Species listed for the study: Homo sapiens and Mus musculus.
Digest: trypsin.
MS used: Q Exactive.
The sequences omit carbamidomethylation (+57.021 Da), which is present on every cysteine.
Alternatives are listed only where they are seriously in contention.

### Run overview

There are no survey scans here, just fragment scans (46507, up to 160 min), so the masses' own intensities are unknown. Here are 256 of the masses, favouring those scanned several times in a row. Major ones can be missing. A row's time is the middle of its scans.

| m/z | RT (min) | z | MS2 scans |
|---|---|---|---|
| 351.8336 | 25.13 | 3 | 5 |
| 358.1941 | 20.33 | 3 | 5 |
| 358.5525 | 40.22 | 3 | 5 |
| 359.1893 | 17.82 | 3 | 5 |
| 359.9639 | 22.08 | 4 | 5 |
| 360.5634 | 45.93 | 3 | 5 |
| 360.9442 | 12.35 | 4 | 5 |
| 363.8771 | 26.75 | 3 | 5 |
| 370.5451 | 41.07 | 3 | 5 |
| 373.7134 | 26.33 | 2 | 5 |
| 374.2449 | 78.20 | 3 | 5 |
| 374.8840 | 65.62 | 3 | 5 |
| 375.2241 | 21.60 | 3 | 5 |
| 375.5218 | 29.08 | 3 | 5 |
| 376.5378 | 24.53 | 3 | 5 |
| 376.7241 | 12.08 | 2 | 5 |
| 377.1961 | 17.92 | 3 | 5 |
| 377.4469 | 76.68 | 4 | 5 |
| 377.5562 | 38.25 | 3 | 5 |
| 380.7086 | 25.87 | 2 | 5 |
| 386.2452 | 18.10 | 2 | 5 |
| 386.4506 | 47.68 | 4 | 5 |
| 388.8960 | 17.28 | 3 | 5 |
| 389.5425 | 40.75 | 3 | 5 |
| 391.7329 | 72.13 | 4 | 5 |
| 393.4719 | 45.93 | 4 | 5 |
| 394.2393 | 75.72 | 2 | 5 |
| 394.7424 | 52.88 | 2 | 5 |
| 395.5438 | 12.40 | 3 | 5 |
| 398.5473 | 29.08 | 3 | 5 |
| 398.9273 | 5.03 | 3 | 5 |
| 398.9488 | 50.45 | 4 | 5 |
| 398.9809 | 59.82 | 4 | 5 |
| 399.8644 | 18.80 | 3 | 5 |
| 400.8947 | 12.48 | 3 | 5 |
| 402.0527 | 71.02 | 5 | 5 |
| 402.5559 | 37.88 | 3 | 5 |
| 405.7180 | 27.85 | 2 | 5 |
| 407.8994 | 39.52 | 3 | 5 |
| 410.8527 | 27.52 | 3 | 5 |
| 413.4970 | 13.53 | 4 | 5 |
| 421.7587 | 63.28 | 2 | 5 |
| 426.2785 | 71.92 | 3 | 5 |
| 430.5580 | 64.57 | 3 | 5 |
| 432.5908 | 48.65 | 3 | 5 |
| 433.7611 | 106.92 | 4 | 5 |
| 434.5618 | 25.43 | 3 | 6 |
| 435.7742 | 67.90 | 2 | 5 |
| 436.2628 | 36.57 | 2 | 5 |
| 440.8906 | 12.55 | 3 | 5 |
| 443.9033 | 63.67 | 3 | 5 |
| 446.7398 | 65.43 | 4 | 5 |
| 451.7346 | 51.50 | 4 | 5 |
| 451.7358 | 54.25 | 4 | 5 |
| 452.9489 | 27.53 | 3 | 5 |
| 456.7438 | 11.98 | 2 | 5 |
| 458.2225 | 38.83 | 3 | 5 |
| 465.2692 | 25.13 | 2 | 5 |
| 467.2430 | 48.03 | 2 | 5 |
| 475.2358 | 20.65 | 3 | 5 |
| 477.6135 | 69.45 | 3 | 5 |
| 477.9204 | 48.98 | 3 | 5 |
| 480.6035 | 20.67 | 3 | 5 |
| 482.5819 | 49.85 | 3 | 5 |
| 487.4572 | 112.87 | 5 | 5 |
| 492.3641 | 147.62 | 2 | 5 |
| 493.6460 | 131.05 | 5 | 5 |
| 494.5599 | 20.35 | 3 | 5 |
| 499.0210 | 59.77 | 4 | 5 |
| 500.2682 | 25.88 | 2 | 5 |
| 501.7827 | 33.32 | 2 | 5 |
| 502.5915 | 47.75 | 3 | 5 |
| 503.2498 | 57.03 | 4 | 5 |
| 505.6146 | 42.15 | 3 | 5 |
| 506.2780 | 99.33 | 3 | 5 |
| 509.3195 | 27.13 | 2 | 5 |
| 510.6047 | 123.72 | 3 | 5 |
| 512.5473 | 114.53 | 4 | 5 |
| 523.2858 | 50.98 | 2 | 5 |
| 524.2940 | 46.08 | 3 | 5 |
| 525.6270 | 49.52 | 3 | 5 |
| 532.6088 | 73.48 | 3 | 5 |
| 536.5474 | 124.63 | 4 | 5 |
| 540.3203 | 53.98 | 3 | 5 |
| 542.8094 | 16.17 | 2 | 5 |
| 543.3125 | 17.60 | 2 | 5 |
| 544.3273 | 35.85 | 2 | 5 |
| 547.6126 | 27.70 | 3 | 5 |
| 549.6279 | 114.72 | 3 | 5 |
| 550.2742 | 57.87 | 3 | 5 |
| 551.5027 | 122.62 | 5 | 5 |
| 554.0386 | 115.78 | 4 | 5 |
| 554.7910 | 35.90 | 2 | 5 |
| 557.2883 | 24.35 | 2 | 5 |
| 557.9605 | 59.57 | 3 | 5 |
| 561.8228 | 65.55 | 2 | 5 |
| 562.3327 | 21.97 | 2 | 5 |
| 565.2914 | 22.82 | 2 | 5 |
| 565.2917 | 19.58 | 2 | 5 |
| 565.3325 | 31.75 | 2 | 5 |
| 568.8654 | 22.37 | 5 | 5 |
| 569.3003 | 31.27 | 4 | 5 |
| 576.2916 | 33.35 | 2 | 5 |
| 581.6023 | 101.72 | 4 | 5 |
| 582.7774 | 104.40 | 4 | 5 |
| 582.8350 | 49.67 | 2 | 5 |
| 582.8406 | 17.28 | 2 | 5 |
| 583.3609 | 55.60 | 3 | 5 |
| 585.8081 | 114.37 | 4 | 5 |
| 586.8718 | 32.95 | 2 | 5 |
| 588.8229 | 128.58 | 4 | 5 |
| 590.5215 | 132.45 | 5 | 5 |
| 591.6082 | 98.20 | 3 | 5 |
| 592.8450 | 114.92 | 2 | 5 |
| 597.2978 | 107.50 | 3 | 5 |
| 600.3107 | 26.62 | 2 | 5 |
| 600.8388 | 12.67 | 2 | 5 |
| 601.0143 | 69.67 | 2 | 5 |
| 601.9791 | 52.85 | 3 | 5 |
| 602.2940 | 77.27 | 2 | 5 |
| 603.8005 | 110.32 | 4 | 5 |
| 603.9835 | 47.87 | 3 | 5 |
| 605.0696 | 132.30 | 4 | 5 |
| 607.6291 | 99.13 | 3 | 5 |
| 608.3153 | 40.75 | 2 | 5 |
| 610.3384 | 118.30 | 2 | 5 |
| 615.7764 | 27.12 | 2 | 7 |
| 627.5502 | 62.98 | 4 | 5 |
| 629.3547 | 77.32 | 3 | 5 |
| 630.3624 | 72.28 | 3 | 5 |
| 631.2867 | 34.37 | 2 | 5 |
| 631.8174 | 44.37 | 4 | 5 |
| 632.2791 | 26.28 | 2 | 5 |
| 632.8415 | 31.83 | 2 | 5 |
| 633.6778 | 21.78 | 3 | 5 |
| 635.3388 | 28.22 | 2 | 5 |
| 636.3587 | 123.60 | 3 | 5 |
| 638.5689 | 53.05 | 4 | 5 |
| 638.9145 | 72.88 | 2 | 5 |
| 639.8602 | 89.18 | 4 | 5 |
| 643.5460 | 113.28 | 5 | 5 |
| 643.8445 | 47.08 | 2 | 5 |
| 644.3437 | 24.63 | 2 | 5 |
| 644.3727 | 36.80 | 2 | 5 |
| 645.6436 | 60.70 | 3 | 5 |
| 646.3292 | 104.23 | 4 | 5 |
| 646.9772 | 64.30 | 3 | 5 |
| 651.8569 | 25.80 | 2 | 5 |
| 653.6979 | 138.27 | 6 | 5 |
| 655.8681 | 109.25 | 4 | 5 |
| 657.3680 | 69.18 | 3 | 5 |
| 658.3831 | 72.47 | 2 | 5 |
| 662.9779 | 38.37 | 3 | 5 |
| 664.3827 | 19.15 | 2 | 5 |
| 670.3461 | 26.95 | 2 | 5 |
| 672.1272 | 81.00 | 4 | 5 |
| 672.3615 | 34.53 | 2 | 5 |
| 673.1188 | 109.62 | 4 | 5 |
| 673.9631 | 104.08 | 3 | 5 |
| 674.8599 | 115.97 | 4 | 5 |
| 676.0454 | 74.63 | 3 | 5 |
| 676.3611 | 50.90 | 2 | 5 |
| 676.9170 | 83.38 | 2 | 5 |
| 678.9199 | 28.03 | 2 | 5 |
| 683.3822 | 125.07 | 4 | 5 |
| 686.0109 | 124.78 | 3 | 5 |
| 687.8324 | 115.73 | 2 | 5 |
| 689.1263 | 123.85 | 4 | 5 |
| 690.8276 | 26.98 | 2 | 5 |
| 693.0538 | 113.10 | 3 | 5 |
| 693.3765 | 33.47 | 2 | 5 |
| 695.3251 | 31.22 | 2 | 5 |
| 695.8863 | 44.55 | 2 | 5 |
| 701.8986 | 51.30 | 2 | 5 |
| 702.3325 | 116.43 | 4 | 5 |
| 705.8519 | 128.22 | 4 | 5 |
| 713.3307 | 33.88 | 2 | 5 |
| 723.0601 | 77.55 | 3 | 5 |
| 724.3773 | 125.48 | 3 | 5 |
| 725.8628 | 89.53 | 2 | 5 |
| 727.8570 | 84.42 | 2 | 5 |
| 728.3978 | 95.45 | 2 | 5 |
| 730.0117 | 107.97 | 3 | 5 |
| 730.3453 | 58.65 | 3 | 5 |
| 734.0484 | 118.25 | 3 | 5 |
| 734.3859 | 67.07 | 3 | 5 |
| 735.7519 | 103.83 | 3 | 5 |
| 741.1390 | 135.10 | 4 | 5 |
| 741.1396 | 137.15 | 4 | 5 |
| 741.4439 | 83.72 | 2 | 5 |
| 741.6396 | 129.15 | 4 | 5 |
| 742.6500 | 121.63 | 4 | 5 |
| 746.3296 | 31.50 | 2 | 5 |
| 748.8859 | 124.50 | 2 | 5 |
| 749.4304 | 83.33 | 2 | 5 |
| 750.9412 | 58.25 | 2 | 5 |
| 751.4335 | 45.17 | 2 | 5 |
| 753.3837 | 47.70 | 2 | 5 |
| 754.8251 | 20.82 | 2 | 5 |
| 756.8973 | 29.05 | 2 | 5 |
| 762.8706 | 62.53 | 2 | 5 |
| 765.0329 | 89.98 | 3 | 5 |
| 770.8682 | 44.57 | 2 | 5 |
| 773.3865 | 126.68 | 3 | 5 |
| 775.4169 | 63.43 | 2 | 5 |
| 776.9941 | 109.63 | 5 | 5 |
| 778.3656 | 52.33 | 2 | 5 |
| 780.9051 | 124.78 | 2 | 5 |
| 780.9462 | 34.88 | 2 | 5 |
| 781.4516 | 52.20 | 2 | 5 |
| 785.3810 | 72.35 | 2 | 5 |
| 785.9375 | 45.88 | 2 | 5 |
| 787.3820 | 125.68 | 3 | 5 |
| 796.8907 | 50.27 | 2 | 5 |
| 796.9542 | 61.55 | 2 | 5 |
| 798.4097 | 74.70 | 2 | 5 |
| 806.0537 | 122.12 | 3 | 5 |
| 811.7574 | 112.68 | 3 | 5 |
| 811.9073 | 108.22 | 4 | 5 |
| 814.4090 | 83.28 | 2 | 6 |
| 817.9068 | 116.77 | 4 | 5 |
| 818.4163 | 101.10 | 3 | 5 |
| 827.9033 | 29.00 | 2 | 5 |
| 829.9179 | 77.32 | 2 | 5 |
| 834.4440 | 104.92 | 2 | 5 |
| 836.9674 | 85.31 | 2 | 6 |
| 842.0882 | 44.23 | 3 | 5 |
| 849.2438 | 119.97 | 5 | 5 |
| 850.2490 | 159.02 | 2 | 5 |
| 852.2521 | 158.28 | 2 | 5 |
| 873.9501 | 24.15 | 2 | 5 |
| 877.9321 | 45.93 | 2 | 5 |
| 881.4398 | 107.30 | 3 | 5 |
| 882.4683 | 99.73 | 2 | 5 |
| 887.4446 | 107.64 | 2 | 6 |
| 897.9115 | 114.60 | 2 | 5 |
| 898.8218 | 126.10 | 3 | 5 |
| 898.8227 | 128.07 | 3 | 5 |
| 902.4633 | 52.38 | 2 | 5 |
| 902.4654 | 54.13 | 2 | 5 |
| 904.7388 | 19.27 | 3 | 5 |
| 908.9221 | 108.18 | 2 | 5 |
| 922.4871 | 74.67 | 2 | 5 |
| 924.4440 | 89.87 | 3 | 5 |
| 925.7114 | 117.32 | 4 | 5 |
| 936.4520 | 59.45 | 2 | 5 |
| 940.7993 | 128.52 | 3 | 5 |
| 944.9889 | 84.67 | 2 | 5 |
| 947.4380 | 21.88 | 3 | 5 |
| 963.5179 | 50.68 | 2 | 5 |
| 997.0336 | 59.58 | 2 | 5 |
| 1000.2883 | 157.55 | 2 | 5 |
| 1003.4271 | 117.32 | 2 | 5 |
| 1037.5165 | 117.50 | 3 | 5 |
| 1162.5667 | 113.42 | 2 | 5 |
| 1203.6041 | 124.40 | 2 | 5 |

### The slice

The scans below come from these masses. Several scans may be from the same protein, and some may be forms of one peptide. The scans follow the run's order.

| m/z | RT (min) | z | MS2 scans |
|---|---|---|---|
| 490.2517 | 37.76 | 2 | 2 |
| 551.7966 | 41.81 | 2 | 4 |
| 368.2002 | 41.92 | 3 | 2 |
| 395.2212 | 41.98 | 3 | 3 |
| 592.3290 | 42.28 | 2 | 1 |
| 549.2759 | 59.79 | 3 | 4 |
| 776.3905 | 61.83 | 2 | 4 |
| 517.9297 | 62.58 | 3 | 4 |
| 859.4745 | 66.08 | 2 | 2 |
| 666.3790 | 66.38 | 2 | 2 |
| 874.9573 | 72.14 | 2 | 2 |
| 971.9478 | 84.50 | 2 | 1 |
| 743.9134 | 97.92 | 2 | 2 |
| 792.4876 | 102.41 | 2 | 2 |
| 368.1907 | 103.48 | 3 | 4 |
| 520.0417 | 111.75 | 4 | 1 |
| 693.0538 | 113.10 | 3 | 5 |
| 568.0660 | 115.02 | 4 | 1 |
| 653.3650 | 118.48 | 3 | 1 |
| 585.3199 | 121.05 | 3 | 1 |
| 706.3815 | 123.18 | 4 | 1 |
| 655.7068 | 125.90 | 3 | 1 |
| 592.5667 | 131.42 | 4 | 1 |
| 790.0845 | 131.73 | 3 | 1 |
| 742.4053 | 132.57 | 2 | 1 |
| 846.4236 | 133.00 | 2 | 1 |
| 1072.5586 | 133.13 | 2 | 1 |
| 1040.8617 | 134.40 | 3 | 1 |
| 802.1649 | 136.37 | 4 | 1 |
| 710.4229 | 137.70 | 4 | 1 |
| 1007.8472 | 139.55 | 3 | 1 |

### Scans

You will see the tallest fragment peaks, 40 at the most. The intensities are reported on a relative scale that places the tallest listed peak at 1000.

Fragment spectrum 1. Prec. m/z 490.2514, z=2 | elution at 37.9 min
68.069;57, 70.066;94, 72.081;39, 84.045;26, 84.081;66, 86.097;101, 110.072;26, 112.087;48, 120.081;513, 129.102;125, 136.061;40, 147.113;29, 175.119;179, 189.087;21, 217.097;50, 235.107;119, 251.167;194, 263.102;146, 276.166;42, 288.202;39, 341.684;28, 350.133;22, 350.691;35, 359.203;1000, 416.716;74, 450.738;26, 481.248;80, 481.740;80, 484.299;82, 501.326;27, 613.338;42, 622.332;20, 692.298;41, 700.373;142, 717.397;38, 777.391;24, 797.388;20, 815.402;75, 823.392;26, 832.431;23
Proposed sequence: FDSEGRLR, probability 0.99
From: Phosphoenolpyruvate carboxykinase [GTP], mitochondrial (PCK2, Q16822)
Fragment ions: 84.045 [immonium E-H2O]; 86.097 [immonium L/I]; 112.087 [immonium R-NH3]; 120.081 [immonium F]; 175.119 [y1+]; 235.107 [a2+]; 251.167 [y4++]; 263.102 [b2+]; 288.202 [y2+]; 350.133 [b3+]; 350.691 [y6-NH3++]; 359.203 [y6++]; 416.716 [y7++]; 481.248 [prec-H2O++]; 481.740 [prec-NH3++]; 484.299 [y4-NH3+]; 501.326 [y4+]; 613.338 [y5-NH3+]; 692.298 [b6+]; 700.373 [y6-NH3+]; 717.397 [y6+]; 815.402 [y7-NH3+]; 832.431 [y7+]

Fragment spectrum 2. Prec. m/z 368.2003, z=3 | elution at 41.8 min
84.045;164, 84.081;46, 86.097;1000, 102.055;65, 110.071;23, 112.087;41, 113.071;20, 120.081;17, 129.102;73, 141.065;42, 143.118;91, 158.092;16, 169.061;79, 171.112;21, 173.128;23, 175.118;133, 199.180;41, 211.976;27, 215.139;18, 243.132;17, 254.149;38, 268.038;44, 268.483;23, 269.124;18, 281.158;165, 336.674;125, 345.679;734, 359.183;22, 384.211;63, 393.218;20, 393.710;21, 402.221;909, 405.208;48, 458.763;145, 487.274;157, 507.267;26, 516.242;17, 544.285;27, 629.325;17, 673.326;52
Proposed sequence: EGLIERTER, probability 0.99
From: Large ribosomal subunit protein mL45 (MRPL45, Q9BRJ2)
Fragment ions: 84.045 [immonium E-H2O]; 86.097 [immonium L/I]; 102.055 [a1+]; 112.087 [immonium R-NH3]; 143.118 [int. GL-CO]; 158.092 [y1-NH3+]; 169.061 [b2-H2O+]; 171.112 [int. GL]; 175.118 [y1+]; 215.139 [int. IE-CO]; 243.132 [int. IE]; 268.483 [y6+++]; 281.158 [y4++]; 336.674 [y5-H2O++]; 345.679 [y5++]; 393.218 [y6-H2O++]; 393.710 [y6-NH3++]; 402.221 [y6++]; 405.208 [y3+]; 458.763 [y7++]; 487.274 [y8++]; 516.242 [int. ERTE]; 544.285 [y4-NH3+]; 673.326 [y5-NH3+]

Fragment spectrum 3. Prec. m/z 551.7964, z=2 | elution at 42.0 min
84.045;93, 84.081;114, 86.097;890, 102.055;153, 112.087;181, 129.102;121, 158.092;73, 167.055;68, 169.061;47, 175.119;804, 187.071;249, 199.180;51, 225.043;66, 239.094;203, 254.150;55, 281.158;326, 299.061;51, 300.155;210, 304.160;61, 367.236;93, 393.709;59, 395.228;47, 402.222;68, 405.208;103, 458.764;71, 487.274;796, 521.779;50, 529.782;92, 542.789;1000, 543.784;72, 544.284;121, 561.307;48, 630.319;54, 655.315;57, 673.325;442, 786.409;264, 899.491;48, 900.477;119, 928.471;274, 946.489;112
The same neutral mass as scan 2, at another charge and at about the same time. Recurring here: scan 2's y1+, y3+, y4++, y6++, y7++ and y8++.
Proposed sequence: EGLIERTER, probability 0.99
From: Large ribosomal subunit protein mL45 (MRPL45, Q9BRJ2)
Fragment ions: 84.045 [immonium E-H2O]; 86.097 [immonium L/I]; 102.055 [a1+]; 112.087 [immonium R-NH3]; 158.092 [y1-NH3+]; 169.061 [b2-H2O+]; 175.119 [y1+]; 187.071 [b2+]; 281.158 [y4++]; 300.155 [b3+]; 304.160 [y2+]; 393.709 [y6-NH3++]; 395.228 [b4-H2O+]; 402.222 [y6++]; 405.208 [y3+]; 458.764 [y7++]; 487.274 [y8++]; 542.789 [prec-H2O++]; 544.284 [y4-NH3+]; 561.307 [y4+]; 673.325 [y5-NH3+]; 786.409 [y6-NH3+]; 899.491 [y7-NH3+]; 900.477 [a8+]; 928.471 [b8+]

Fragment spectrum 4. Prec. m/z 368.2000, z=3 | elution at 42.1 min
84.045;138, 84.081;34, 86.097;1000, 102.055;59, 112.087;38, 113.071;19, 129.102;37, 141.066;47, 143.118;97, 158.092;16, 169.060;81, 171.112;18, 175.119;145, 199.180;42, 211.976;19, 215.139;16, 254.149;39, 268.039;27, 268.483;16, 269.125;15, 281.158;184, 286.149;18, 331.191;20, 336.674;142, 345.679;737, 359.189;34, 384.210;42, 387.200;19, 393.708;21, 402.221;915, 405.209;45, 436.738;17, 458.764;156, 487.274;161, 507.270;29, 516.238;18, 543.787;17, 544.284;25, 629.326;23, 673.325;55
The same neutral mass as scan 3, at another charge and at about the same time. The peaks in common include scan 3's y1+, y3+, y4++, y6++, y7++ and y8++.
Proposed sequence: EGLIERTER, probability 0.99
From: Large ribosomal subunit protein mL45 (MRPL45, Q9BRJ2)
Fragment ions: 84.045 [immonium E-H2O]; 86.097 [immonium L/I]; 102.055 [a1+]; 112.087 [immonium R-NH3]; 143.118 [int. GL-CO]; 158.092 [y1-NH3+]; 169.060 [b2-H2O+]; 171.112 [int. GL]; 175.119 [y1+]; 268.483 [y6+++]; 281.158 [y4++]; 286.149 [y2-H2O+]; 336.674 [y5-H2O++]; 345.679 [y5++]; 387.200 [y3-H2O+]; 393.708 [y6-NH3++]; 402.221 [y6++]; 405.209 [y3+]; 458.764 [y7++]; 487.274 [y8++]; 516.238 [int. ERTE]; 544.284 [y4-NH3+]; 673.325 [y5-NH3+]

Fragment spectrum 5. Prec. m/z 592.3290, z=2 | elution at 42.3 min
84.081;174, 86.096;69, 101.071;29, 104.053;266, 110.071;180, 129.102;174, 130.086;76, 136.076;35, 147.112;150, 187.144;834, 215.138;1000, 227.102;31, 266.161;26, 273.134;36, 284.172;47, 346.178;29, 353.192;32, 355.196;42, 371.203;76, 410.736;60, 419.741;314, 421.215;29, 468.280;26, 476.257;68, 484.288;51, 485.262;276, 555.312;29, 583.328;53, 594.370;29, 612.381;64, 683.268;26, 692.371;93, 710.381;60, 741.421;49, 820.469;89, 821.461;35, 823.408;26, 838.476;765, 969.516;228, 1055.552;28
Proposed sequence: TLMPEKLSHK, probability 0.99
From: Small ribosomal subunit protein uS7m (MRPS7, Q9Y2R9)
Fragment ions: 84.081 [immonium K-NH3]; 86.096 [immonium L/I]; 104.053 [immonium M]; 110.071 [immonium H]; 129.102 [y1-H2O+]; 130.086 [y1-NH3+]; 147.112 [y1+]; 187.144 [a2+]; 215.138 [b2+]; 227.102 [int. PE]; 266.161 [y2-H2O+]; 284.172 [y2+]; 346.178 [b3+]; 353.192 [y3-H2O+]; 355.196 [int. PEK]; 371.203 [y3+]; 410.736 [y7-H2O++]; 419.741 [y7++]; 468.280 [int. PEKL]; 476.257 [y8-H2O++]; 484.288 [y4+]; 485.262 [y8++]; 555.312 [int. PEKLS]; 594.370 [y5-H2O+]; 612.381 [y5+]; 692.371 [int. PEKLSH]; 741.421 [y6+]; 820.469 [y7-H2O+]; 838.476 [y7+]; 969.516 [y8+]

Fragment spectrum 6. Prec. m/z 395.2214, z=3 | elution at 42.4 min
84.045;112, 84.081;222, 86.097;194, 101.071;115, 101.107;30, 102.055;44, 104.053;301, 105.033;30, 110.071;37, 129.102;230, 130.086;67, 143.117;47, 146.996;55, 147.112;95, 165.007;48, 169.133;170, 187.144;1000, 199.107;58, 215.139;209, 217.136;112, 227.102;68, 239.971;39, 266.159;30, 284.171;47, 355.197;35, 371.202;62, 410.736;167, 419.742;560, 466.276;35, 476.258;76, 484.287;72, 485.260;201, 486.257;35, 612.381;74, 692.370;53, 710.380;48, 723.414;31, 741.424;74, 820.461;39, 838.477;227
Same neutral mass as scan 5, at another charge and at about the same time. Shared peaks include scan 5's y2+, y3+, y4+, y5+, y6+, y7+, y7++ and y8++.
Proposed sequence: TLMPEKLSHK, probability 0.99
From: Small ribosomal subunit protein uS7m (MRPS7, Q9Y2R9)
Fragment ions: 84.045 [immonium E-H2O]; 84.081 [immonium K-NH3]; 86.097 [immonium L/I]; 101.107 [immonium K]; 102.055 [immonium E]; 104.053 [immonium M]; 110.071 [immonium H]; 129.102 [y1-H2O+]; 130.086 [y1-NH3+]; 147.112 [y1+]; 187.144 [a2+]; 199.107 [int. PE-CO]; 215.139 [b2+]; 227.102 [int. PE]; 266.159 [y2-H2O+]; 284.171 [y2+]; 355.197 [int. PEK]; 371.202 [y3+]; 410.736 [y7-H2O++]; 419.742 [y7++]; 466.276 [y4-H2O+]; 476.258 [y8-H2O++]; 484.287 [y4+]; 485.260 [y8++]; 612.381 [y5+]; 692.370 [int. PEKLSH]; 723.414 [y6-H2O+]; 741.424 [y6+]; 820.461 [y7-H2O+]; 838.477 [y7+]

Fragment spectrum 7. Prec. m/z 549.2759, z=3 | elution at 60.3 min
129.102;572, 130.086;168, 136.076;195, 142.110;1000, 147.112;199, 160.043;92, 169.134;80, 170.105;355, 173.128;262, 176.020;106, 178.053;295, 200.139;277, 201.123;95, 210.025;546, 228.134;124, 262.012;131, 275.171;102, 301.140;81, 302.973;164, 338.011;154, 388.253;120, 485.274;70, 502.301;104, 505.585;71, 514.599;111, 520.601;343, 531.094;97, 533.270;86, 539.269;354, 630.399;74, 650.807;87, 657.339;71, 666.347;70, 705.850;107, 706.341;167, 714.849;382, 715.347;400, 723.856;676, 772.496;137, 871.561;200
Proposed sequence: no peptide assigned

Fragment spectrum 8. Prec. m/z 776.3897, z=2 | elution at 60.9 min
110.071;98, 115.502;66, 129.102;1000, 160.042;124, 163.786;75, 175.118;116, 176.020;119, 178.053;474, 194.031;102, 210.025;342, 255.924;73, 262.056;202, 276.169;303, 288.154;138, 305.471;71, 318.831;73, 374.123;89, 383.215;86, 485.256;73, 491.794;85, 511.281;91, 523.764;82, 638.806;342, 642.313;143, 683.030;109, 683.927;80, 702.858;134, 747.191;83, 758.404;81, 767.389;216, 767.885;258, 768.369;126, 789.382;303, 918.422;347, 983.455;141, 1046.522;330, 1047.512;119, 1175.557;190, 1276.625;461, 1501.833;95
Proposed sequence: FKTEKEFMQHAR, probability 0.99
From: Large ribosomal subunit protein mL45 (MRPL45, Q9BRJ2)
Fragment ions: 110.071 [immonium H]; 175.118 [y1+]; 276.169 [b2+]; 383.215 [y3+]; 511.281 [y4+]; 523.764 [y8++]; 638.806 [y10++]; 642.313 [y5+]; 702.858 [y11++]; 767.389 [prec-H2O++]; 767.885 [prec-NH3++]; 789.382 [y6+]; 918.422 [y7+]; 1046.522 [y8+]; 1175.557 [y9+]; 1276.625 [y10+]

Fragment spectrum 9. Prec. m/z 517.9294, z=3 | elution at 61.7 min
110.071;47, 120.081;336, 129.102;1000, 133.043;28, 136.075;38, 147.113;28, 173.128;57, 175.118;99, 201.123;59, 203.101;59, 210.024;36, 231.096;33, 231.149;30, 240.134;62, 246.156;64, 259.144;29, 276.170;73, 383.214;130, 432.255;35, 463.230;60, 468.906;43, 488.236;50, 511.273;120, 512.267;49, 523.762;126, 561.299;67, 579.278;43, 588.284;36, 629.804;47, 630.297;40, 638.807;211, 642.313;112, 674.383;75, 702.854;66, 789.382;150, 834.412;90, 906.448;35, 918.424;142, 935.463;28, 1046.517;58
Same neutral mass as scan 8, in a different charge state. Shared peaks include that scan's y4+, y5+, y6+, y7+, y8+, y8++, y10++ and y11++.
Proposed sequence: FKTEKEFMQHAR, probability 0.99
From: Large ribosomal subunit protein mL45 (MRPL45, Q9BRJ2)
Fragment ions: 110.071 [immonium H]; 120.081 [immonium F]; 175.118 [y1+]; 203.101 [int. TE-CO]; 231.096 [int. TE]; 246.156 [y2+]; 259.144 [b2-NH3+]; 276.170 [b2+]; 383.214 [y3+]; 468.906 [y11+++]; 488.236 [int. TEKE]; 511.273 [y4+]; 523.762 [y8++]; 579.278 [y9-H2O++]; 588.284 [y9++]; 629.804 [y10-H2O++]; 630.297 [y10-NH3++]; 638.807 [y10++]; 642.313 [y5+]; 702.854 [y11++]; 789.382 [y6+]; 918.424 [y7+]; 1046.517 [y8+]
Probable co-eluting peptide: VTCLESGLR, charge 2, m/z 517.77; its peaks: 201.123 [b2+]; 432.255 [y4+]; 561.299 [y5+]; 674.383 [y6+]; 834.412 [y7+]; 935.463 [y8+]

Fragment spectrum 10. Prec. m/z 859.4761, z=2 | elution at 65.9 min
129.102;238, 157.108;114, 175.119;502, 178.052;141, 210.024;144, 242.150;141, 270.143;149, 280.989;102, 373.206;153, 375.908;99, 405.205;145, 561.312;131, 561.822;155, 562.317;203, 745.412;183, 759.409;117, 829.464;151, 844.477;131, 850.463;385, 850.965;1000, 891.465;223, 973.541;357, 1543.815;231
Compared with scan 3, this peptide measures about 615.36 Da heavier. The peaks in common include scan 3's y1+, y3+ and y4+. Moved by the same mass: that scan's b8+ to 1543.815 (b14+ here).
Proposed sequence: ISSLSKEGLIERTER, probability 0.90
From: Large ribosomal subunit protein mL45 (MRPL45, Q9BRJ2)
Fragment ions: 157.108 [y1-H2O+]; 175.119 [y1+]; 270.143 [b3-H2O+]; 373.206 [b7++]; 405.205 [y3+]; 561.312 [y4+]; 745.412 [b7+]; 759.409 [y13++]; 850.463 [prec-H2O++]; 850.965 [prec-NH3++]; 973.541 [y8+]; 1543.815 [b14+]

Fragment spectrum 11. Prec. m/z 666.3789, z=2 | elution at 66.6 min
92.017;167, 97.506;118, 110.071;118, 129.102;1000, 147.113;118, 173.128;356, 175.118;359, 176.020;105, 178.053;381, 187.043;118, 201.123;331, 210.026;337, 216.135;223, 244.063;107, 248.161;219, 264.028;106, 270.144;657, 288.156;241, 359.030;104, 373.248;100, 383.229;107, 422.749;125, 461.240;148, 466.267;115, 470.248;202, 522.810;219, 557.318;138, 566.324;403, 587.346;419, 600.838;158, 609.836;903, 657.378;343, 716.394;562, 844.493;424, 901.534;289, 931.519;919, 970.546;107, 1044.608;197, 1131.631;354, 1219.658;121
Relative to scan 10, the neutral mass is about 386.19 Da lighter. Shared peaks include scan 10's y1+. Shifted by that mass, divided by the ion's charge: scan 10's y8+ to 587.346 (y5+ here), y13++ to 566.324 (y10++ here).
Proposed sequence: ISSLSKEGLIER, probability 0.99
From: Large ribosomal subunit protein mL45 (MRPL45, Q9BRJ2)
Fragment ions: 173.128 [a2+]; 175.118 [y1+]; 201.123 [b2+]; 216.135 [int. SK]; 270.144 [b3-H2O+]; 288.156 [b3+]; 383.229 [b4-H2O+]; 422.749 [y7++]; 466.267 [y8++]; 522.810 [y9++]; 557.318 [y10-H2O++]; 566.324 [y10++]; 587.346 [y5+]; 600.838 [y11-H2O++]; 609.836 [y11++]; 657.378 [prec-H2O++]; 716.394 [y6+]; 844.493 [y7+]; 931.519 [y8+]; 1044.608 [y9+]; 1131.631 [y10+]

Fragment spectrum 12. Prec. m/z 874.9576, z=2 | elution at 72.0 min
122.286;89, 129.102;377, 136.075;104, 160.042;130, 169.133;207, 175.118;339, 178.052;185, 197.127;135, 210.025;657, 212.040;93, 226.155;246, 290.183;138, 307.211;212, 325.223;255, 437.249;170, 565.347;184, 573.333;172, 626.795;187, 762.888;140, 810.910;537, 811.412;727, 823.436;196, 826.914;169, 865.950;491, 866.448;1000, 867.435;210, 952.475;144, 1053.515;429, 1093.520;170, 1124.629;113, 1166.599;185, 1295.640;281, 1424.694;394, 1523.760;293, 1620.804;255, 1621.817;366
Proposed sequence: KPVEELTEEEKYVR, probability 0.99
From: Small ribosomal subunit protein uS7m (MRPS7, Q9Y2R9)
Fragment ions: 136.075 [immonium Y]; 169.133 [int. PV-CO]; 175.118 [y1+]; 197.127 [int. PV]; 226.155 [b2+]; 307.211 [b3-H2O+]; 325.223 [b3+]; 437.249 [y3+]; 565.347 [y4+]; 810.910 [y13++]; 811.412 [y13++ isotope]; 823.436 [y6+]; 865.950 [prec-H2O++]; 866.448 [prec-NH3++]; 952.475 [y7+]; 1053.515 [y8+]; 1166.599 [y9+]; 1295.640 [y10+]; 1424.694 [y11+]; 1523.760 [y12+]; 1620.804 [y13+]; 1621.817 [y13+ isotope]

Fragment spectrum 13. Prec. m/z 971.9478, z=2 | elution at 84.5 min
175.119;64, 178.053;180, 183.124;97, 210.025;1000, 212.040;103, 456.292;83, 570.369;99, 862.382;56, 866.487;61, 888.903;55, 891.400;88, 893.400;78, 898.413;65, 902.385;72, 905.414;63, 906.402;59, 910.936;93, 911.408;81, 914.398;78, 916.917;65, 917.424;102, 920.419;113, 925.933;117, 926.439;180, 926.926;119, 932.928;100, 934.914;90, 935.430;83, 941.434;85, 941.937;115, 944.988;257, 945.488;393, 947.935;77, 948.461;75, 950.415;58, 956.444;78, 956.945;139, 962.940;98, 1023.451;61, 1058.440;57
Proposed sequence: unknown

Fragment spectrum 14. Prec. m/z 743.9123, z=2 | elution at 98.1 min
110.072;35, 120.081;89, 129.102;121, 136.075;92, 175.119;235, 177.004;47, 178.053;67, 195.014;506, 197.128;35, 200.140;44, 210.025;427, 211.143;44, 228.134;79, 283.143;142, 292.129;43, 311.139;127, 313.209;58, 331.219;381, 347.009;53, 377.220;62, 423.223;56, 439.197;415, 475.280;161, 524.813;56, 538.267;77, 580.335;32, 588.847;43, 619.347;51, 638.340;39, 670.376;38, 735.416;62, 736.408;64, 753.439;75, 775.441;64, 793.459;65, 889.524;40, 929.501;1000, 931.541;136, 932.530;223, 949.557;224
Proposed sequence: FYQVPVPLPDRR, probability 0.99
From: Small ribosomal subunit protein uS7m (MRPS7, Q9Y2R9)
Fragment ions: 120.081 [immonium F]; 136.075 [immonium Y]; 175.119 [y1+]; 197.128 [int. VP]; 200.140 [int. QV-CO]; 211.143 [int. PL]; 228.134 [int. QV]; 283.143 [a2+]; 292.129 [int. YQ]; 311.139 [b2+]; 313.209 [y2-H2O+]; 331.219 [y2+]; 377.220 [y6++]; 423.223 [int. PLPD]; 439.197 [b3+]; 475.280 [y8++]; 524.813 [y9++]; 538.267 [b4+]; 580.335 [y10-NH3++]; 588.847 [y10++]; 619.347 [int. PVPLPD]; 670.376 [y11++]; 735.416 [y6-H2O+]; 736.408 [y6-NH3+]; 753.439 [y6+]; 931.541 [y8-H2O+]; 932.530 [y8-NH3+]; 949.557 [y8+]

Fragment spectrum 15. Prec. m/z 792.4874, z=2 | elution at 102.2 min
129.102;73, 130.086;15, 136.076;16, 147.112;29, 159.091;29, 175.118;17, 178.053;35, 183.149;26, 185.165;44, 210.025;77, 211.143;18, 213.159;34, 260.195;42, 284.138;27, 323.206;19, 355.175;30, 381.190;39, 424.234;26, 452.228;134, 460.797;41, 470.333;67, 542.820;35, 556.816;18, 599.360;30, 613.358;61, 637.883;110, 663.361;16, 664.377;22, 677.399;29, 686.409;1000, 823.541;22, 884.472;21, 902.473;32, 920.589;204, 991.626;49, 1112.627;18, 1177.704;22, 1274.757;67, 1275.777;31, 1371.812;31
Proposed sequence: IVPPWAPPKQPILK, probability 0.99
From: Large ribosomal subunit protein mL45 (MRPL45, Q9BRJ2)
Fragment ions: 129.102 [y1-H2O+]; 130.086 [y1-NH3+]; 147.112 [y1+]; 159.091 [immonium W]; 183.149 [int. PI-CO]; 185.165 [a2+]; 211.143 [int. PI]; 213.159 [b2+]; 260.195 [y2+]; 284.138 [int. PW]; 323.206 [int. PPK]; 355.175 [int. PWA]; 381.190 [int. PPW]; 452.228 [int. PPWA]; 460.797 [y8++]; 470.333 [y4+]; 637.883 [y11++]; 664.377 [b6+]; 686.409 [y12++]; 823.541 [y7+]; 920.589 [y8+]; 991.626 [y9+]; 1177.704 [y10+]; 1274.757 [y11+]; 1371.812 [y12+]

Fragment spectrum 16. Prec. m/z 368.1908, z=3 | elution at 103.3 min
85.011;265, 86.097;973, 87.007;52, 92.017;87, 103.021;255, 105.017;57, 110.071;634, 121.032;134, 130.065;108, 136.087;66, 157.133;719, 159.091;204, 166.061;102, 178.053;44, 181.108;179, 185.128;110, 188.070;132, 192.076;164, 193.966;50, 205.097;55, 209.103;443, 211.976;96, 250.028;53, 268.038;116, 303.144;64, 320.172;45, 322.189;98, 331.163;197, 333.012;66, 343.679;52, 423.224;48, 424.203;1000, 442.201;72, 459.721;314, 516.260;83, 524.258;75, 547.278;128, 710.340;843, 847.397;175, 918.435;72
Proposed sequence: ALAHYRWW, probability 0.99
From: Small ribosomal subunit protein uS7m (MRPS7, Q9Y2R9)
Fragment ions: 86.097 [immonium L/I]; 110.071 [immonium H]; 157.133 [a2+]; 159.091 [immonium W]; 181.108 [int. AH-CO]; 185.128 [b2+]; 205.097 [y1+]; 209.103 [int. AH]; 320.172 [int. YR]; 322.189 [int. LAH]; 424.203 [y5++]; 459.721 [y6++]; 516.260 [y7++]; 547.278 [y3+]; 710.340 [y4+]; 847.397 [y5+]; 918.435 [y6+]

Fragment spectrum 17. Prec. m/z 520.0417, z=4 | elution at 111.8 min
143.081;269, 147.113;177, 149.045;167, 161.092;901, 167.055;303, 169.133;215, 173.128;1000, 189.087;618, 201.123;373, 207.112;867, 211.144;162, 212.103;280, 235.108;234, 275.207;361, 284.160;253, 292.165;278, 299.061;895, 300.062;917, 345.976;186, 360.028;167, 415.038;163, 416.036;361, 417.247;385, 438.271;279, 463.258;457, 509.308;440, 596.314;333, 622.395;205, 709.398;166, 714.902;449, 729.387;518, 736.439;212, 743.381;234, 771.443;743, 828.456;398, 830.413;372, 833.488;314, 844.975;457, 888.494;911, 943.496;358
Proposed sequence: TSLSFLNRPDLPNLAYKK, probability 0.99
From: Palmitoyl-protein thioesterase ABHD10, mitochondrial (ABHD10, Q9NUJ1)
Fragment ions: 147.113 [y1+]; 161.092 [a2+]; 173.128 [int. SL-CO]; 189.087 [b2+]; 201.123 [int. SL]; 207.112 [int. SF-CO]; 211.144 [int. LP]; 212.103 [int. PN]; 235.108 [int. SF]; 275.207 [y2+]; 284.160 [b3-H2O+]; 292.165 [int. YK]; 417.247 [y7++]; 438.271 [y3+]; 509.308 [y4+]; 622.395 [y5+]; 714.902 [y12++]; 736.439 [y6+]; 771.443 [y13++]; 833.488 [y7+]; 844.975 [y14++]; 888.494 [y15++]

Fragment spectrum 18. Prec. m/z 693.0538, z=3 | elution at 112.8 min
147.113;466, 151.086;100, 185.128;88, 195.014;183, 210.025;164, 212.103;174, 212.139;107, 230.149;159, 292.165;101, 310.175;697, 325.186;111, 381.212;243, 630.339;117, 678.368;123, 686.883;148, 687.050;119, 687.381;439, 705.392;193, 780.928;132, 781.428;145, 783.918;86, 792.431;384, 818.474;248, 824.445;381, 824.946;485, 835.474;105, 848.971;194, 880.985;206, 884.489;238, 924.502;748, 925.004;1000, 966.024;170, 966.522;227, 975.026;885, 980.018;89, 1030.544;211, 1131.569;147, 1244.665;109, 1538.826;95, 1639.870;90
Proposed sequence: TSLSFLNRPDLPNLAYKK, probability 0.50 / TSLSFLNRPDLPNLAKYK, probability 0.10
Two adjacent residues could be the other way round.
From: Palmitoyl-protein thioesterase ABHD10, mitochondrial (ABHD10, Q9NUJ1), if the peptide is right
Fragment ions under the best match: 147.113 [y1+]; 687.050 [prec-H2O+++]; 687.381 [prec-NH3+++]; 966.024 [b17++]; 966.522 [b17++ isotope]; 1131.569 [b10+]; 1244.665 [b11+]; 1639.870 [b15+]

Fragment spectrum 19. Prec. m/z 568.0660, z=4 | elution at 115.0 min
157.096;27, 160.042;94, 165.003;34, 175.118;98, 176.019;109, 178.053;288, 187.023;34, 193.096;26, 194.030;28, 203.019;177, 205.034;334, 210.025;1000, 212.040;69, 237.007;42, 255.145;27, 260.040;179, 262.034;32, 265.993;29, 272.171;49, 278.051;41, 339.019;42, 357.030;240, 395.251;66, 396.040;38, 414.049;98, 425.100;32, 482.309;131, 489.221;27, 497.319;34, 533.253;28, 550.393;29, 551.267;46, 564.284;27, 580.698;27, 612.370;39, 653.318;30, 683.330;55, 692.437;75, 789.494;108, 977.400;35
Proposed sequence: not identified

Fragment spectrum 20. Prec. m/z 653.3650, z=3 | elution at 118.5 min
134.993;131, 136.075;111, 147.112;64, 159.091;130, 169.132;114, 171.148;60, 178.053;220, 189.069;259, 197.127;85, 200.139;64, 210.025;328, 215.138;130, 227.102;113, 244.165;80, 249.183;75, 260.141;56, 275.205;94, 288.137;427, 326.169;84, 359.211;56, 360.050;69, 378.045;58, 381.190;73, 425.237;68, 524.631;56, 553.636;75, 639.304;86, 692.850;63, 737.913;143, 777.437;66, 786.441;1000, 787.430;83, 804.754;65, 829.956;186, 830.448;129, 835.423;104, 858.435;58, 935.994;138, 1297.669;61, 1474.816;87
Proposed sequence: MGVVPPGTQVEQLLYAKK, probability 0.90
From: Sideroflexin-2 (SFXN2, Q96NB2)
Fragment ions: 136.075 [immonium Y]; 147.112 [y1+]; 169.132 [int. VP-CO]; 189.069 [b2+]; 197.127 [int. VP]; 200.139 [int. AK]; 260.141 [a3+]; 275.205 [y2+]; 288.137 [b3+]; 737.913 [y13++]; 777.437 [y14-H2O++]; 786.441 [y14++]; 1474.816 [y13+]

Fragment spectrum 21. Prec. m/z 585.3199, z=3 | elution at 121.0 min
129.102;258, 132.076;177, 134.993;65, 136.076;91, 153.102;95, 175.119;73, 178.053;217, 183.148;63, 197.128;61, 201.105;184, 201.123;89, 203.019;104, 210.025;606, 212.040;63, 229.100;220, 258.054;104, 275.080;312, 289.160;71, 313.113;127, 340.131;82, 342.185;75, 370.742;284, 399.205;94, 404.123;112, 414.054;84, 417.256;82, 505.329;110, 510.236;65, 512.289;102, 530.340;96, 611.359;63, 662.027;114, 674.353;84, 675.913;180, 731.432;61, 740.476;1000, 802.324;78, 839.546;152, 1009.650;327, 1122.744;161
Proposed sequence: NCEPMIGLVPILKGGR, probability 0.99
From: Small ribosomal subunit protein uS7m (MRPS7, Q9Y2R9)
Fragment ions: 175.119 [y1+]; 197.128 [int. VP]; 201.105 [int. PM-CO]; 229.100 [int. PM]; 258.054 [b2-NH3+]; 275.080 [b2+]; 289.160 [y3+]; 342.185 [int. PMI]; 370.742 [y7++]; 399.205 [int. PMIG]; 404.123 [b3+]; 417.256 [y4+]; 505.329 [y10++]; 512.289 [int. PMIGL]; 530.340 [y5+]; 611.359 [int. PMIGLV]; 675.913 [y13++]; 731.432 [y14-H2O++]; 740.476 [y7+]; 802.324 [b7+]; 839.546 [y8+]; 1009.650 [y10+]

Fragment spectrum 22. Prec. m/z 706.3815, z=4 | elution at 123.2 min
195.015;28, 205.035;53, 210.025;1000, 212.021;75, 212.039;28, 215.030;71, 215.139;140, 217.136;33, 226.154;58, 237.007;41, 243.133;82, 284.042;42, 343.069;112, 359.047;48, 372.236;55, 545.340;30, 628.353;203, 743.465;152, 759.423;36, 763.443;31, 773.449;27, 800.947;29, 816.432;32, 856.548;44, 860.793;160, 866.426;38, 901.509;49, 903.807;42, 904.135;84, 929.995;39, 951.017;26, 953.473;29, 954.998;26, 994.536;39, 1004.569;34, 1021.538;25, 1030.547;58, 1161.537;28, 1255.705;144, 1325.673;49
Proposed sequence: LEGEDSARETPIGLVPKEGALDLSGLR, probability 0.90
From: Phosphoenolpyruvate carboxykinase [GTP], mitochondrial (PCK2, Q16822)
Fragment ions: 215.139 [a2+]; 243.133 [b2+]; 545.340 [y5+]; 628.353 [y12++]; 773.449 [y7+]; 860.793 [y25+++]; 901.509 [y9+]; 903.807 [y26+++]; 904.135 [y26+++ isotope]; 1030.547 [y10+]; 1255.705 [y12+]

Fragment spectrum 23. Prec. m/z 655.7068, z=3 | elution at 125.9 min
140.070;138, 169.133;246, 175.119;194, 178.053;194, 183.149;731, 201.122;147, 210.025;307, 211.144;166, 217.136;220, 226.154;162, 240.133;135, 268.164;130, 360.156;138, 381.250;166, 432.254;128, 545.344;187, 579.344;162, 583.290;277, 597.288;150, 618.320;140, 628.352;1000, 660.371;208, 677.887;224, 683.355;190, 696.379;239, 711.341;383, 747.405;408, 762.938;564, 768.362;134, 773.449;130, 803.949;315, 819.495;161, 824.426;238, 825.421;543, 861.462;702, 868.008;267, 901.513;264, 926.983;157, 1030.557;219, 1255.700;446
Compared with scan 22, the neutral mass is about 857.40 Da lighter. Recurring here: scan 22's y5+, y7+, y9+, y10+, y12+ and y12++.
Proposed sequence: ETPIGLVPKEGALDLSGLR, probability 0.99
From: Phosphoenolpyruvate carboxykinase [GTP], mitochondrial (PCK2, Q16822)
Fragment ions: 175.119 [y1+]; 268.164 [int. PIG]; 381.250 [int. PIGL]; 432.254 [y4+]; 545.344 [y5+]; 628.352 [y12++]; 660.371 [y6+]; 677.887 [y13++]; 762.938 [y15++]; 773.449 [y7+]; 819.495 [y16++]; 868.008 [y17++]; 901.513 [y9+]; 1030.557 [y10+]; 1255.700 [y12+]
Probable co-eluting peptide: NRPGSALEKEVESMGAHLNAYSTR, charge 4, m/z 655.08; its peaks: 583.290 [b6+]; 696.379 [b7+]; 711.341 [y6+]; 824.426 [y7+]; 825.421 [b8+]

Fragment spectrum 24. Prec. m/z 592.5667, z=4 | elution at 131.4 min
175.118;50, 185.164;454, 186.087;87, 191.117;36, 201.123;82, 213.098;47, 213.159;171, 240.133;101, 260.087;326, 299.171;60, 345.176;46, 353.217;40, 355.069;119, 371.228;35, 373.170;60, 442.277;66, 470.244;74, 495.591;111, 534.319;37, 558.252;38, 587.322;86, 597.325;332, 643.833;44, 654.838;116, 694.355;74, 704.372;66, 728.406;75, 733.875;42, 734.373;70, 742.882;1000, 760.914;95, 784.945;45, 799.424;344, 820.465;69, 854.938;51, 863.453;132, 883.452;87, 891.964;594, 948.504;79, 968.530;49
Proposed sequence: VLSGDLGQLPTGIRDFVEHSAR, probability 0.90
From: Phosphoenolpyruvate carboxykinase [GTP], mitochondrial (PCK2, Q16822)
Fragment ions: 175.118 [y1+]; 185.164 [a2+]; 186.087 [int. GQ]; 201.123 [int. LS]; 213.159 [b2+]; 260.087 [int. SGD]; 299.171 [int. LGQ]; 373.170 [int. LSGD]; 470.244 [y4+]; 495.591 [y13+++]; 643.833 [y11++]; 694.355 [y12++]; 733.875 [y13-H2O++]; 734.373 [y13-NH3++]; 742.882 [y13++]; 799.424 [y14++]; 854.938 [y15-NH3++]; 863.453 [y15++]; 883.452 [y16-NH3++]; 891.964 [y16++]; 948.504 [y17++]

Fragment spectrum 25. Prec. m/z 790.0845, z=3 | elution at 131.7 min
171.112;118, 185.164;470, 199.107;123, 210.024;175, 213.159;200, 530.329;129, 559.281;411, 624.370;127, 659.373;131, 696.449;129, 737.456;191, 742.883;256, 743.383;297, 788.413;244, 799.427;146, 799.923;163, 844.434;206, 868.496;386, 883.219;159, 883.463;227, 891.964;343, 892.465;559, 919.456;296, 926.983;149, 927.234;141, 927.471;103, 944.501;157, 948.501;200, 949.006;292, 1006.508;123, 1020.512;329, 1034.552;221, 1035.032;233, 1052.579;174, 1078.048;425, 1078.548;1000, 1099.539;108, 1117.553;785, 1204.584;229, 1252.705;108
Proposed sequence: VLSGDLGQ(+0.98)LPTGIRDFVEHSAR, probability 0.25 / VLSGDLGQLPTGIR(+0.98)DFVEHSAR, probability 0.10
Same sequence; the site is what is uncertain.
From: Phosphoenolpyruvate carboxykinase [GTP], mitochondrial (PCK2, Q16822), if the peptide is right
Fragment ions under the best match: 185.164 [a2+]; 213.159 [b2+]; 742.883 [y13++]; 743.383 [y13++ isotope]; 799.427 [y14++]; 799.923 [y14++ isotope]; 883.463 [y16-H2O++]; 892.465 [y16++]; 949.006 [y17++]; 1006.508 [y18++]; 1035.032 [y19++]; 1078.548 [y20++]; 1099.539 [y9-NH3+]

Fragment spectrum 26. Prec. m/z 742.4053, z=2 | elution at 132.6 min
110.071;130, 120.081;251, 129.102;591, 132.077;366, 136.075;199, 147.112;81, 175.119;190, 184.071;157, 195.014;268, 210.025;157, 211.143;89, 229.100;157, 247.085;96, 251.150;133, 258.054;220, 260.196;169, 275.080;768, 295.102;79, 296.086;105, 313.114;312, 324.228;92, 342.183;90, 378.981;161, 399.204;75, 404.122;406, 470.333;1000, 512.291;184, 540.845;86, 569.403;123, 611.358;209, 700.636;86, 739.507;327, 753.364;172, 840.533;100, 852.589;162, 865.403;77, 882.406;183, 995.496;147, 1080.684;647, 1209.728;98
Compared with scan 21, the neutral mass is about 270.14 Da lighter. Recurring here: that scan's b2+ and b3+. Shifted by that mass: that scan's y4+ to 147.112 (y1+ here), y5+ to 260.196 (y2+ here), y7+ to 470.333 (y4+ here), y8+ to 569.403 (y5+ here), y10+ to 739.507 (y7+ here).
Proposed sequence: NCEPMIGLVPILK, probability 0.99
From: Small ribosomal subunit protein uS7m (MRPS7, Q9Y2R9)
Fragment ions: 129.102 [y1-H2O+]; 147.112 [y1+]; 211.143 [int. PI]; 229.100 [int. PM]; 247.085 [a2+]; 258.054 [b2-NH3+]; 260.196 [y2+]; 275.080 [b2+]; 324.228 [int. PIL]; 342.183 [int. PMI]; 399.204 [int. PMIG]; 404.122 [b3+]; 470.333 [y4+]; 512.291 [int. PMIGL]; 540.845 [y10++]; 569.403 [y5+]; 611.358 [int. PMIGLV]; 739.507 [y7+]; 852.589 [y8+]; 1080.684 [y10+]; 1209.728 [y11+]

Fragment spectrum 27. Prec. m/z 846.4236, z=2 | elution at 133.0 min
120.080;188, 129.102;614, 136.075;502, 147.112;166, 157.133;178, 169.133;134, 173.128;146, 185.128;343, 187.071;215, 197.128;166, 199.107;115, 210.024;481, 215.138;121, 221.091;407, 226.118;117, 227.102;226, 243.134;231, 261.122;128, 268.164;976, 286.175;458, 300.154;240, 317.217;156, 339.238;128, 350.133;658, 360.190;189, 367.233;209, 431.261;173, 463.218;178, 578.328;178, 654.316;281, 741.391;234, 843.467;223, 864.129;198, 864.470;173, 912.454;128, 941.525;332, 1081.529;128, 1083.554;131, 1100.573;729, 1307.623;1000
Proposed sequence: YGELEPYVYFNKGL, probability 0.99
From: Sideroflexin-2 (SFXN2, Q96NB2)
Fragment ions: 120.080 [immonium F]; 136.075 [immonium Y]; 221.091 [b2+]; 300.154 [int. GEL]; 317.217 [y3+]; 350.133 [b3+]; 360.190 [int. PYV]; 431.261 [y4+]; 463.218 [b4+]; 578.328 [y5+]; 741.391 [y6+]; 1083.554 [y9-NH3+]; 1100.573 [y9+]

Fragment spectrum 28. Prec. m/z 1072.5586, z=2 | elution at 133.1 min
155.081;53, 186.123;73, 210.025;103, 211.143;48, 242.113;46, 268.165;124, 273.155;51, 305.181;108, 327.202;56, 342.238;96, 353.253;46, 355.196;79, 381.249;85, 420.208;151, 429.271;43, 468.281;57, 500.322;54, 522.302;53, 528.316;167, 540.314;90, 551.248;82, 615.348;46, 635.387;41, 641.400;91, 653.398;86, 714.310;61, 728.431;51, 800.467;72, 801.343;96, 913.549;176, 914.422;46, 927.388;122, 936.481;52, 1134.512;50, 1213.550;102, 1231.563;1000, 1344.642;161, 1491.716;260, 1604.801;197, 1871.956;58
Proposed sequence: GKSPGIIFIPGYLSYMN(+0.98)GTK, probability 0.99
From: Palmitoyl-protein thioesterase ABHD10, mitochondrial (ABHD10, Q9NUJ1)
Fragment ions: 155.081 [int. PG]; 186.123 [b2+]; 211.143 [int. IP]; 242.113 [int. SPG]; 268.165 [int. PGI]; 273.155 [b3+]; 305.181 [y3+]; 355.196 [int. SPGI]; 381.249 [int. PGII]; 420.208 [y4+]; 522.302 [b6-H2O+]; 528.316 [int. PGIIF]; 540.314 [b6+]; 551.248 [y5+]; 635.387 [b7-H2O+]; 641.400 [int. PGIIFI]; 653.398 [b7+]; 714.310 [y6+]; 800.467 [b8+]; 801.343 [y7+]; 913.549 [b9+]; 914.422 [y8+]; 936.481 [y17++]; 1134.512 [y10+]; 1213.550 [y11-H2O+]; 1231.563 [y11+]; 1344.642 [y12+]; 1491.716 [y13+]; 1604.801 [y14+]; 1871.956 [y17+]

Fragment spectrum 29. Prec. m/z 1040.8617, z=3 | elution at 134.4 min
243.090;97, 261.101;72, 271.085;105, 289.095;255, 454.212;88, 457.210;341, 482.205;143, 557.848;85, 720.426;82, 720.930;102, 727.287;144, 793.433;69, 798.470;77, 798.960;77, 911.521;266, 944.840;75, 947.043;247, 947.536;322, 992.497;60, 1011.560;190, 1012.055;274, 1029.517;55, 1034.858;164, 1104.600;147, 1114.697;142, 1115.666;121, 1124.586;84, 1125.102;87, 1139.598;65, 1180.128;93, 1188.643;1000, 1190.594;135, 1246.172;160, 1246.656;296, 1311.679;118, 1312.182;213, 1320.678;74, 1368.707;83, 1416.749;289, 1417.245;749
Proposed sequence: QCPIMDPAWEAPEGVPIDAIIFGGRRPK, probability 0.90
From: Phosphoenolpyruvate carboxykinase [GTP], mitochondrial (PCK2, Q16822)
Fragment ions: 261.101 [a2+]; 271.085 [b2-H2O+]; 289.095 [b2+]; 457.210 [int. PIMD]; 482.205 [b4-NH3+]; 557.848 [y10++]; 720.426 [y13++]; 720.930 [y13++ isotope]; 727.287 [b6-H2O+]; 798.470 [y15++]; 911.521 [y17++]; 944.840 [y26+++]; 947.043 [y18++]; 1011.560 [y19++]; 1012.055 [y19++ isotope]; 1034.858 [prec-H2O+++]; 1104.600 [y20++]; 1114.697 [y10+]; 1180.128 [y22-NH3++]; 1188.643 [y22++]; 1246.172 [y23++]; 1311.679 [y24++]; 1312.182 [y24++ isotope]; 1416.749 [y26++]; 1417.245 [y26++ isotope]

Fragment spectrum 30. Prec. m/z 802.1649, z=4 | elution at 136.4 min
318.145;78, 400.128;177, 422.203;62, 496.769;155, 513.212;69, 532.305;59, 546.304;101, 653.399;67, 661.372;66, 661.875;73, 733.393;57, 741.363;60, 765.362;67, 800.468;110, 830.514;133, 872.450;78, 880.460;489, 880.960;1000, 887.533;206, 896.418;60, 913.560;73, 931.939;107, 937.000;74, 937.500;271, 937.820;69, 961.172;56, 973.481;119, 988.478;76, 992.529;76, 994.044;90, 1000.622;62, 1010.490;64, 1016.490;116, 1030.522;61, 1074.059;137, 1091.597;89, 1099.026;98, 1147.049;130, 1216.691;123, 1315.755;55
Relative to scan 28, the neutral mass is about 1061.53 Da heavier. Recurring here: scan 28's b7+, b8+ and b9+.
Proposed sequence: GKSPGIIFIPGYLSYMN(+0.98)GTKALAIEEFCK, probability 0.60
From: Palmitoyl-protein thioesterase ABHD10, mitochondrial (ABHD10, Q9NUJ1), if the peptide is right
Fragment ions: 653.399 [b7+]; 741.363 [y13++]; 800.468 [b8+]; 896.418 [y7+]; 913.560 [b9+]; 931.939 [y16++]; 988.478 [y17++]; 1147.049 [y20++]

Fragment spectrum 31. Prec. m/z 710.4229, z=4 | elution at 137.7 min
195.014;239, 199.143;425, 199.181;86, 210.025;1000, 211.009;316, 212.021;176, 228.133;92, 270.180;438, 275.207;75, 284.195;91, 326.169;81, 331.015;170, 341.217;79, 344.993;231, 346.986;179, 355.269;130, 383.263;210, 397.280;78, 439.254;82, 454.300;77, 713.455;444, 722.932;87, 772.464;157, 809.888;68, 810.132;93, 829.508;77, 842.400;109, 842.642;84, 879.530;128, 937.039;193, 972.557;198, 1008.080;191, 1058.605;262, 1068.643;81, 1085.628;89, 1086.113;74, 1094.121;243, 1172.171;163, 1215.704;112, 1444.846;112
Proposed sequence: VVALIGVATAADTLVTKFNQLPVELKK, probability 0.99
From: Palmitoyl-protein thioesterase ABHD10, mitochondrial (ABHD10, Q9NUJ1)
Fragment ions: 199.143 [b2+]; 228.133 [int. GVA]; 270.180 [b3+]; 275.207 [y2+]; 284.195 [int. VAL]; 326.169 [int. PVE]; 341.217 [int. IGVA]; 355.269 [a4+]; 383.263 [b4+]; 397.280 [int. VALI]; 439.254 [int. LPVE]; 713.455 [y6+]; 722.932 [y12++]; 772.464 [y13++]; 879.530 [y15++]; 937.039 [y16++]; 972.557 [y17++]; 1008.080 [y18++]; 1058.605 [y19++]; 1068.643 [y9+]; 1085.628 [y20-NH3++]; 1094.121 [y20++]; 1172.171 [y22++]; 1215.704 [y10+]; 1444.846 [y12+]

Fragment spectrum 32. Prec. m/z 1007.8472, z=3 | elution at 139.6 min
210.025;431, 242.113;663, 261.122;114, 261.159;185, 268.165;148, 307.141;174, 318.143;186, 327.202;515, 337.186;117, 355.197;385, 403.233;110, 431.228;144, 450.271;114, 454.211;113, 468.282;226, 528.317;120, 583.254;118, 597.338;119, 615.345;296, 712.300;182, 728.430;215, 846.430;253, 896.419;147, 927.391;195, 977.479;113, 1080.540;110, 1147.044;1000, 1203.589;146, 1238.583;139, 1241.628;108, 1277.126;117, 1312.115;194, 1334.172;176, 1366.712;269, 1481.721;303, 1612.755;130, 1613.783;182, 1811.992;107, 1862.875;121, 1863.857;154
Proposed sequence: SPGIIFIPGYLSYMN(+0.98)GTKALAIEEFCK via the M+1 peak, probability 0.90
From: Palmitoyl-protein thioesterase ABHD10, mitochondrial (ABHD10, Q9NUJ1)
Fragment ions: 242.113 [b3+]; 261.159 [int. IF]; 268.165 [int. PGI]; 307.141 [y2+]; 318.143 [int. PGY]; 327.202 [a4+]; 337.186 [b4-H2O+]; 355.197 [b4+]; 431.228 [int. IPGY]; 450.271 [b5-H2O+]; 454.211 [y3+]; 468.282 [b5+]; 528.317 [int. PGIIF]; 583.254 [y4+]; 597.338 [b6-H2O+]; 615.345 [b6+]; 712.300 [y5+]; 728.430 [b7+]; 896.419 [y7+]; 1080.540 [y9+]; 1147.044 [y20++]; 1203.589 [y21++]; 1277.126 [y22++]; 1366.712 [y12+]; 1481.721 [y13+]; 1612.755 [y14+]; 1862.875 [y16+]

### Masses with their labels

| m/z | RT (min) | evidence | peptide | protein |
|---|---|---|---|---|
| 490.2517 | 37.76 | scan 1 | FDSEGRLR | PCK2 |
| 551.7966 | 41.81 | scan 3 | EGLIERTER | MRPL45 |
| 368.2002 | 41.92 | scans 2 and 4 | EGLIERTER | MRPL45 |
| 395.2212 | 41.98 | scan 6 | TLMPEKLSHK | MRPS7 |
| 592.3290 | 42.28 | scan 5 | TLMPEKLSHK | MRPS7 |
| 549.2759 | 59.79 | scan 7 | not assigned | - |
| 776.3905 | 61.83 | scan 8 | FKTEKEFMQHAR | MRPL45 |
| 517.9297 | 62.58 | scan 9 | FKTEKEFMQHAR | MRPL45 |
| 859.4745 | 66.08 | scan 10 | ISSLSKEGLIERTER | MRPL45 |
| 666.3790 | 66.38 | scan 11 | ISSLSKEGLIER | MRPL45 |
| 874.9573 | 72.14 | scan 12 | KPVEELTEEEKYVR | MRPS7 |
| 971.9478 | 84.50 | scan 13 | not assigned | - |
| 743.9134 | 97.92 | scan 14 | FYQVPVPLPDRR | MRPS7 |
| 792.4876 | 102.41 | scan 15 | IVPPWAPPKQPILK | MRPL45 |
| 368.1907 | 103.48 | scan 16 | ALAHYRWW | MRPS7 |
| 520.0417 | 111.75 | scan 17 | TSLSFLNRPDLPNLAYKK | ABHD10 |
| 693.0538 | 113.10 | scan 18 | TSLSFLNRPDLPNLAYKK (only a guess) | ABHD10, if the peptide is right |
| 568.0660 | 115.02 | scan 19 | not assigned | - |
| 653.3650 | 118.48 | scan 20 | MGVVPPGTQVEQLLYAKK | SFXN2 |
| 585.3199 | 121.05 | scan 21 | NCEPMIGLVPILKGGR | MRPS7 |
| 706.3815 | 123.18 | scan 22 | LEGEDSARETPIGLVPKEGALDLSGLR | PCK2 |
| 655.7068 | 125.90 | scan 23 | ETPIGLVPKEGALDLSGLR | PCK2 |
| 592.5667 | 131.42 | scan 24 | VLSGDLGQLPTGIRDFVEHSAR | PCK2 |
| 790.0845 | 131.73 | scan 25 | VLSGDLGQ(+0.98)LPTGIRDFVEHSAR (only a guess) | PCK2, if the peptide is right |
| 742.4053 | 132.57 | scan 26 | NCEPMIGLVPILK | MRPS7 |
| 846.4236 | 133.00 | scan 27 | YGELEPYVYFNKGL | SFXN2 |
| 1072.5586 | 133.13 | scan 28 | GKSPGIIFIPGYLSYMN(+0.98)GTK | ABHD10 |
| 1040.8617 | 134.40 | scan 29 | QCPIMDPAWEAPEGVPIDAIIFGGRRPK | PCK2 |
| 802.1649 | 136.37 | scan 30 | GKSPGIIFIPGYLSYMN(+0.98)GTKALAIEEFCK (uncertain) | ABHD10, if the peptide is right |
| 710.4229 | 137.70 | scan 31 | VVALIGVATAADTLVTKFNQLPVELKK | ABHD10 |
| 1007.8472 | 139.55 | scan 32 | SPGIIFIPGYLSYMN(+0.98)GTKALAIEEFCK via the M+1 peak | ABHD10 |

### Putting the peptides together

- Scans 1, 22, 23, 24 and 29: 5 peptides of Phosphoenolpyruvate carboxykinase [GTP], mitochondrial (PCK2, Q16822). These scans cover residues 32-53, 335-342, 430-457 and 562-588 of its 640 residues. Scan 25 may belong here too.
- Scans 2, 3, 4, 8, 9, 10, 11 and 15: 5 peptides of Large ribosomal subunit protein mL45 (MRPL45, Q9BRJ2). These scans cover residues 50-61, 97-111 and 265-278 of its 306 residues.
- Scans 5, 6, 12, 14, 16, 21 and 26: 6 peptides of Small ribosomal subunit protein uS7m (MRPS7, Q9Y2R9). These scans cover residues 53-66, 151-178, 199-208 and 235-242 of its 242 residues.
- Scans 17, 28, 31 and 32: 4 peptides of Palmitoyl-protein thioesterase ABHD10, mitochondrial (ABHD10, Q9NUJ1). These scans cover residues 53-70, 73-101 and 169-195 of its 306 residues. Scans 18 and 30 may belong here too.
- Scans 20 and 27: 2 peptides of Sideroflexin-2 (SFXN2, Q96NB2). These scans cover residues 55-72 and 309-322 of its 322 residues.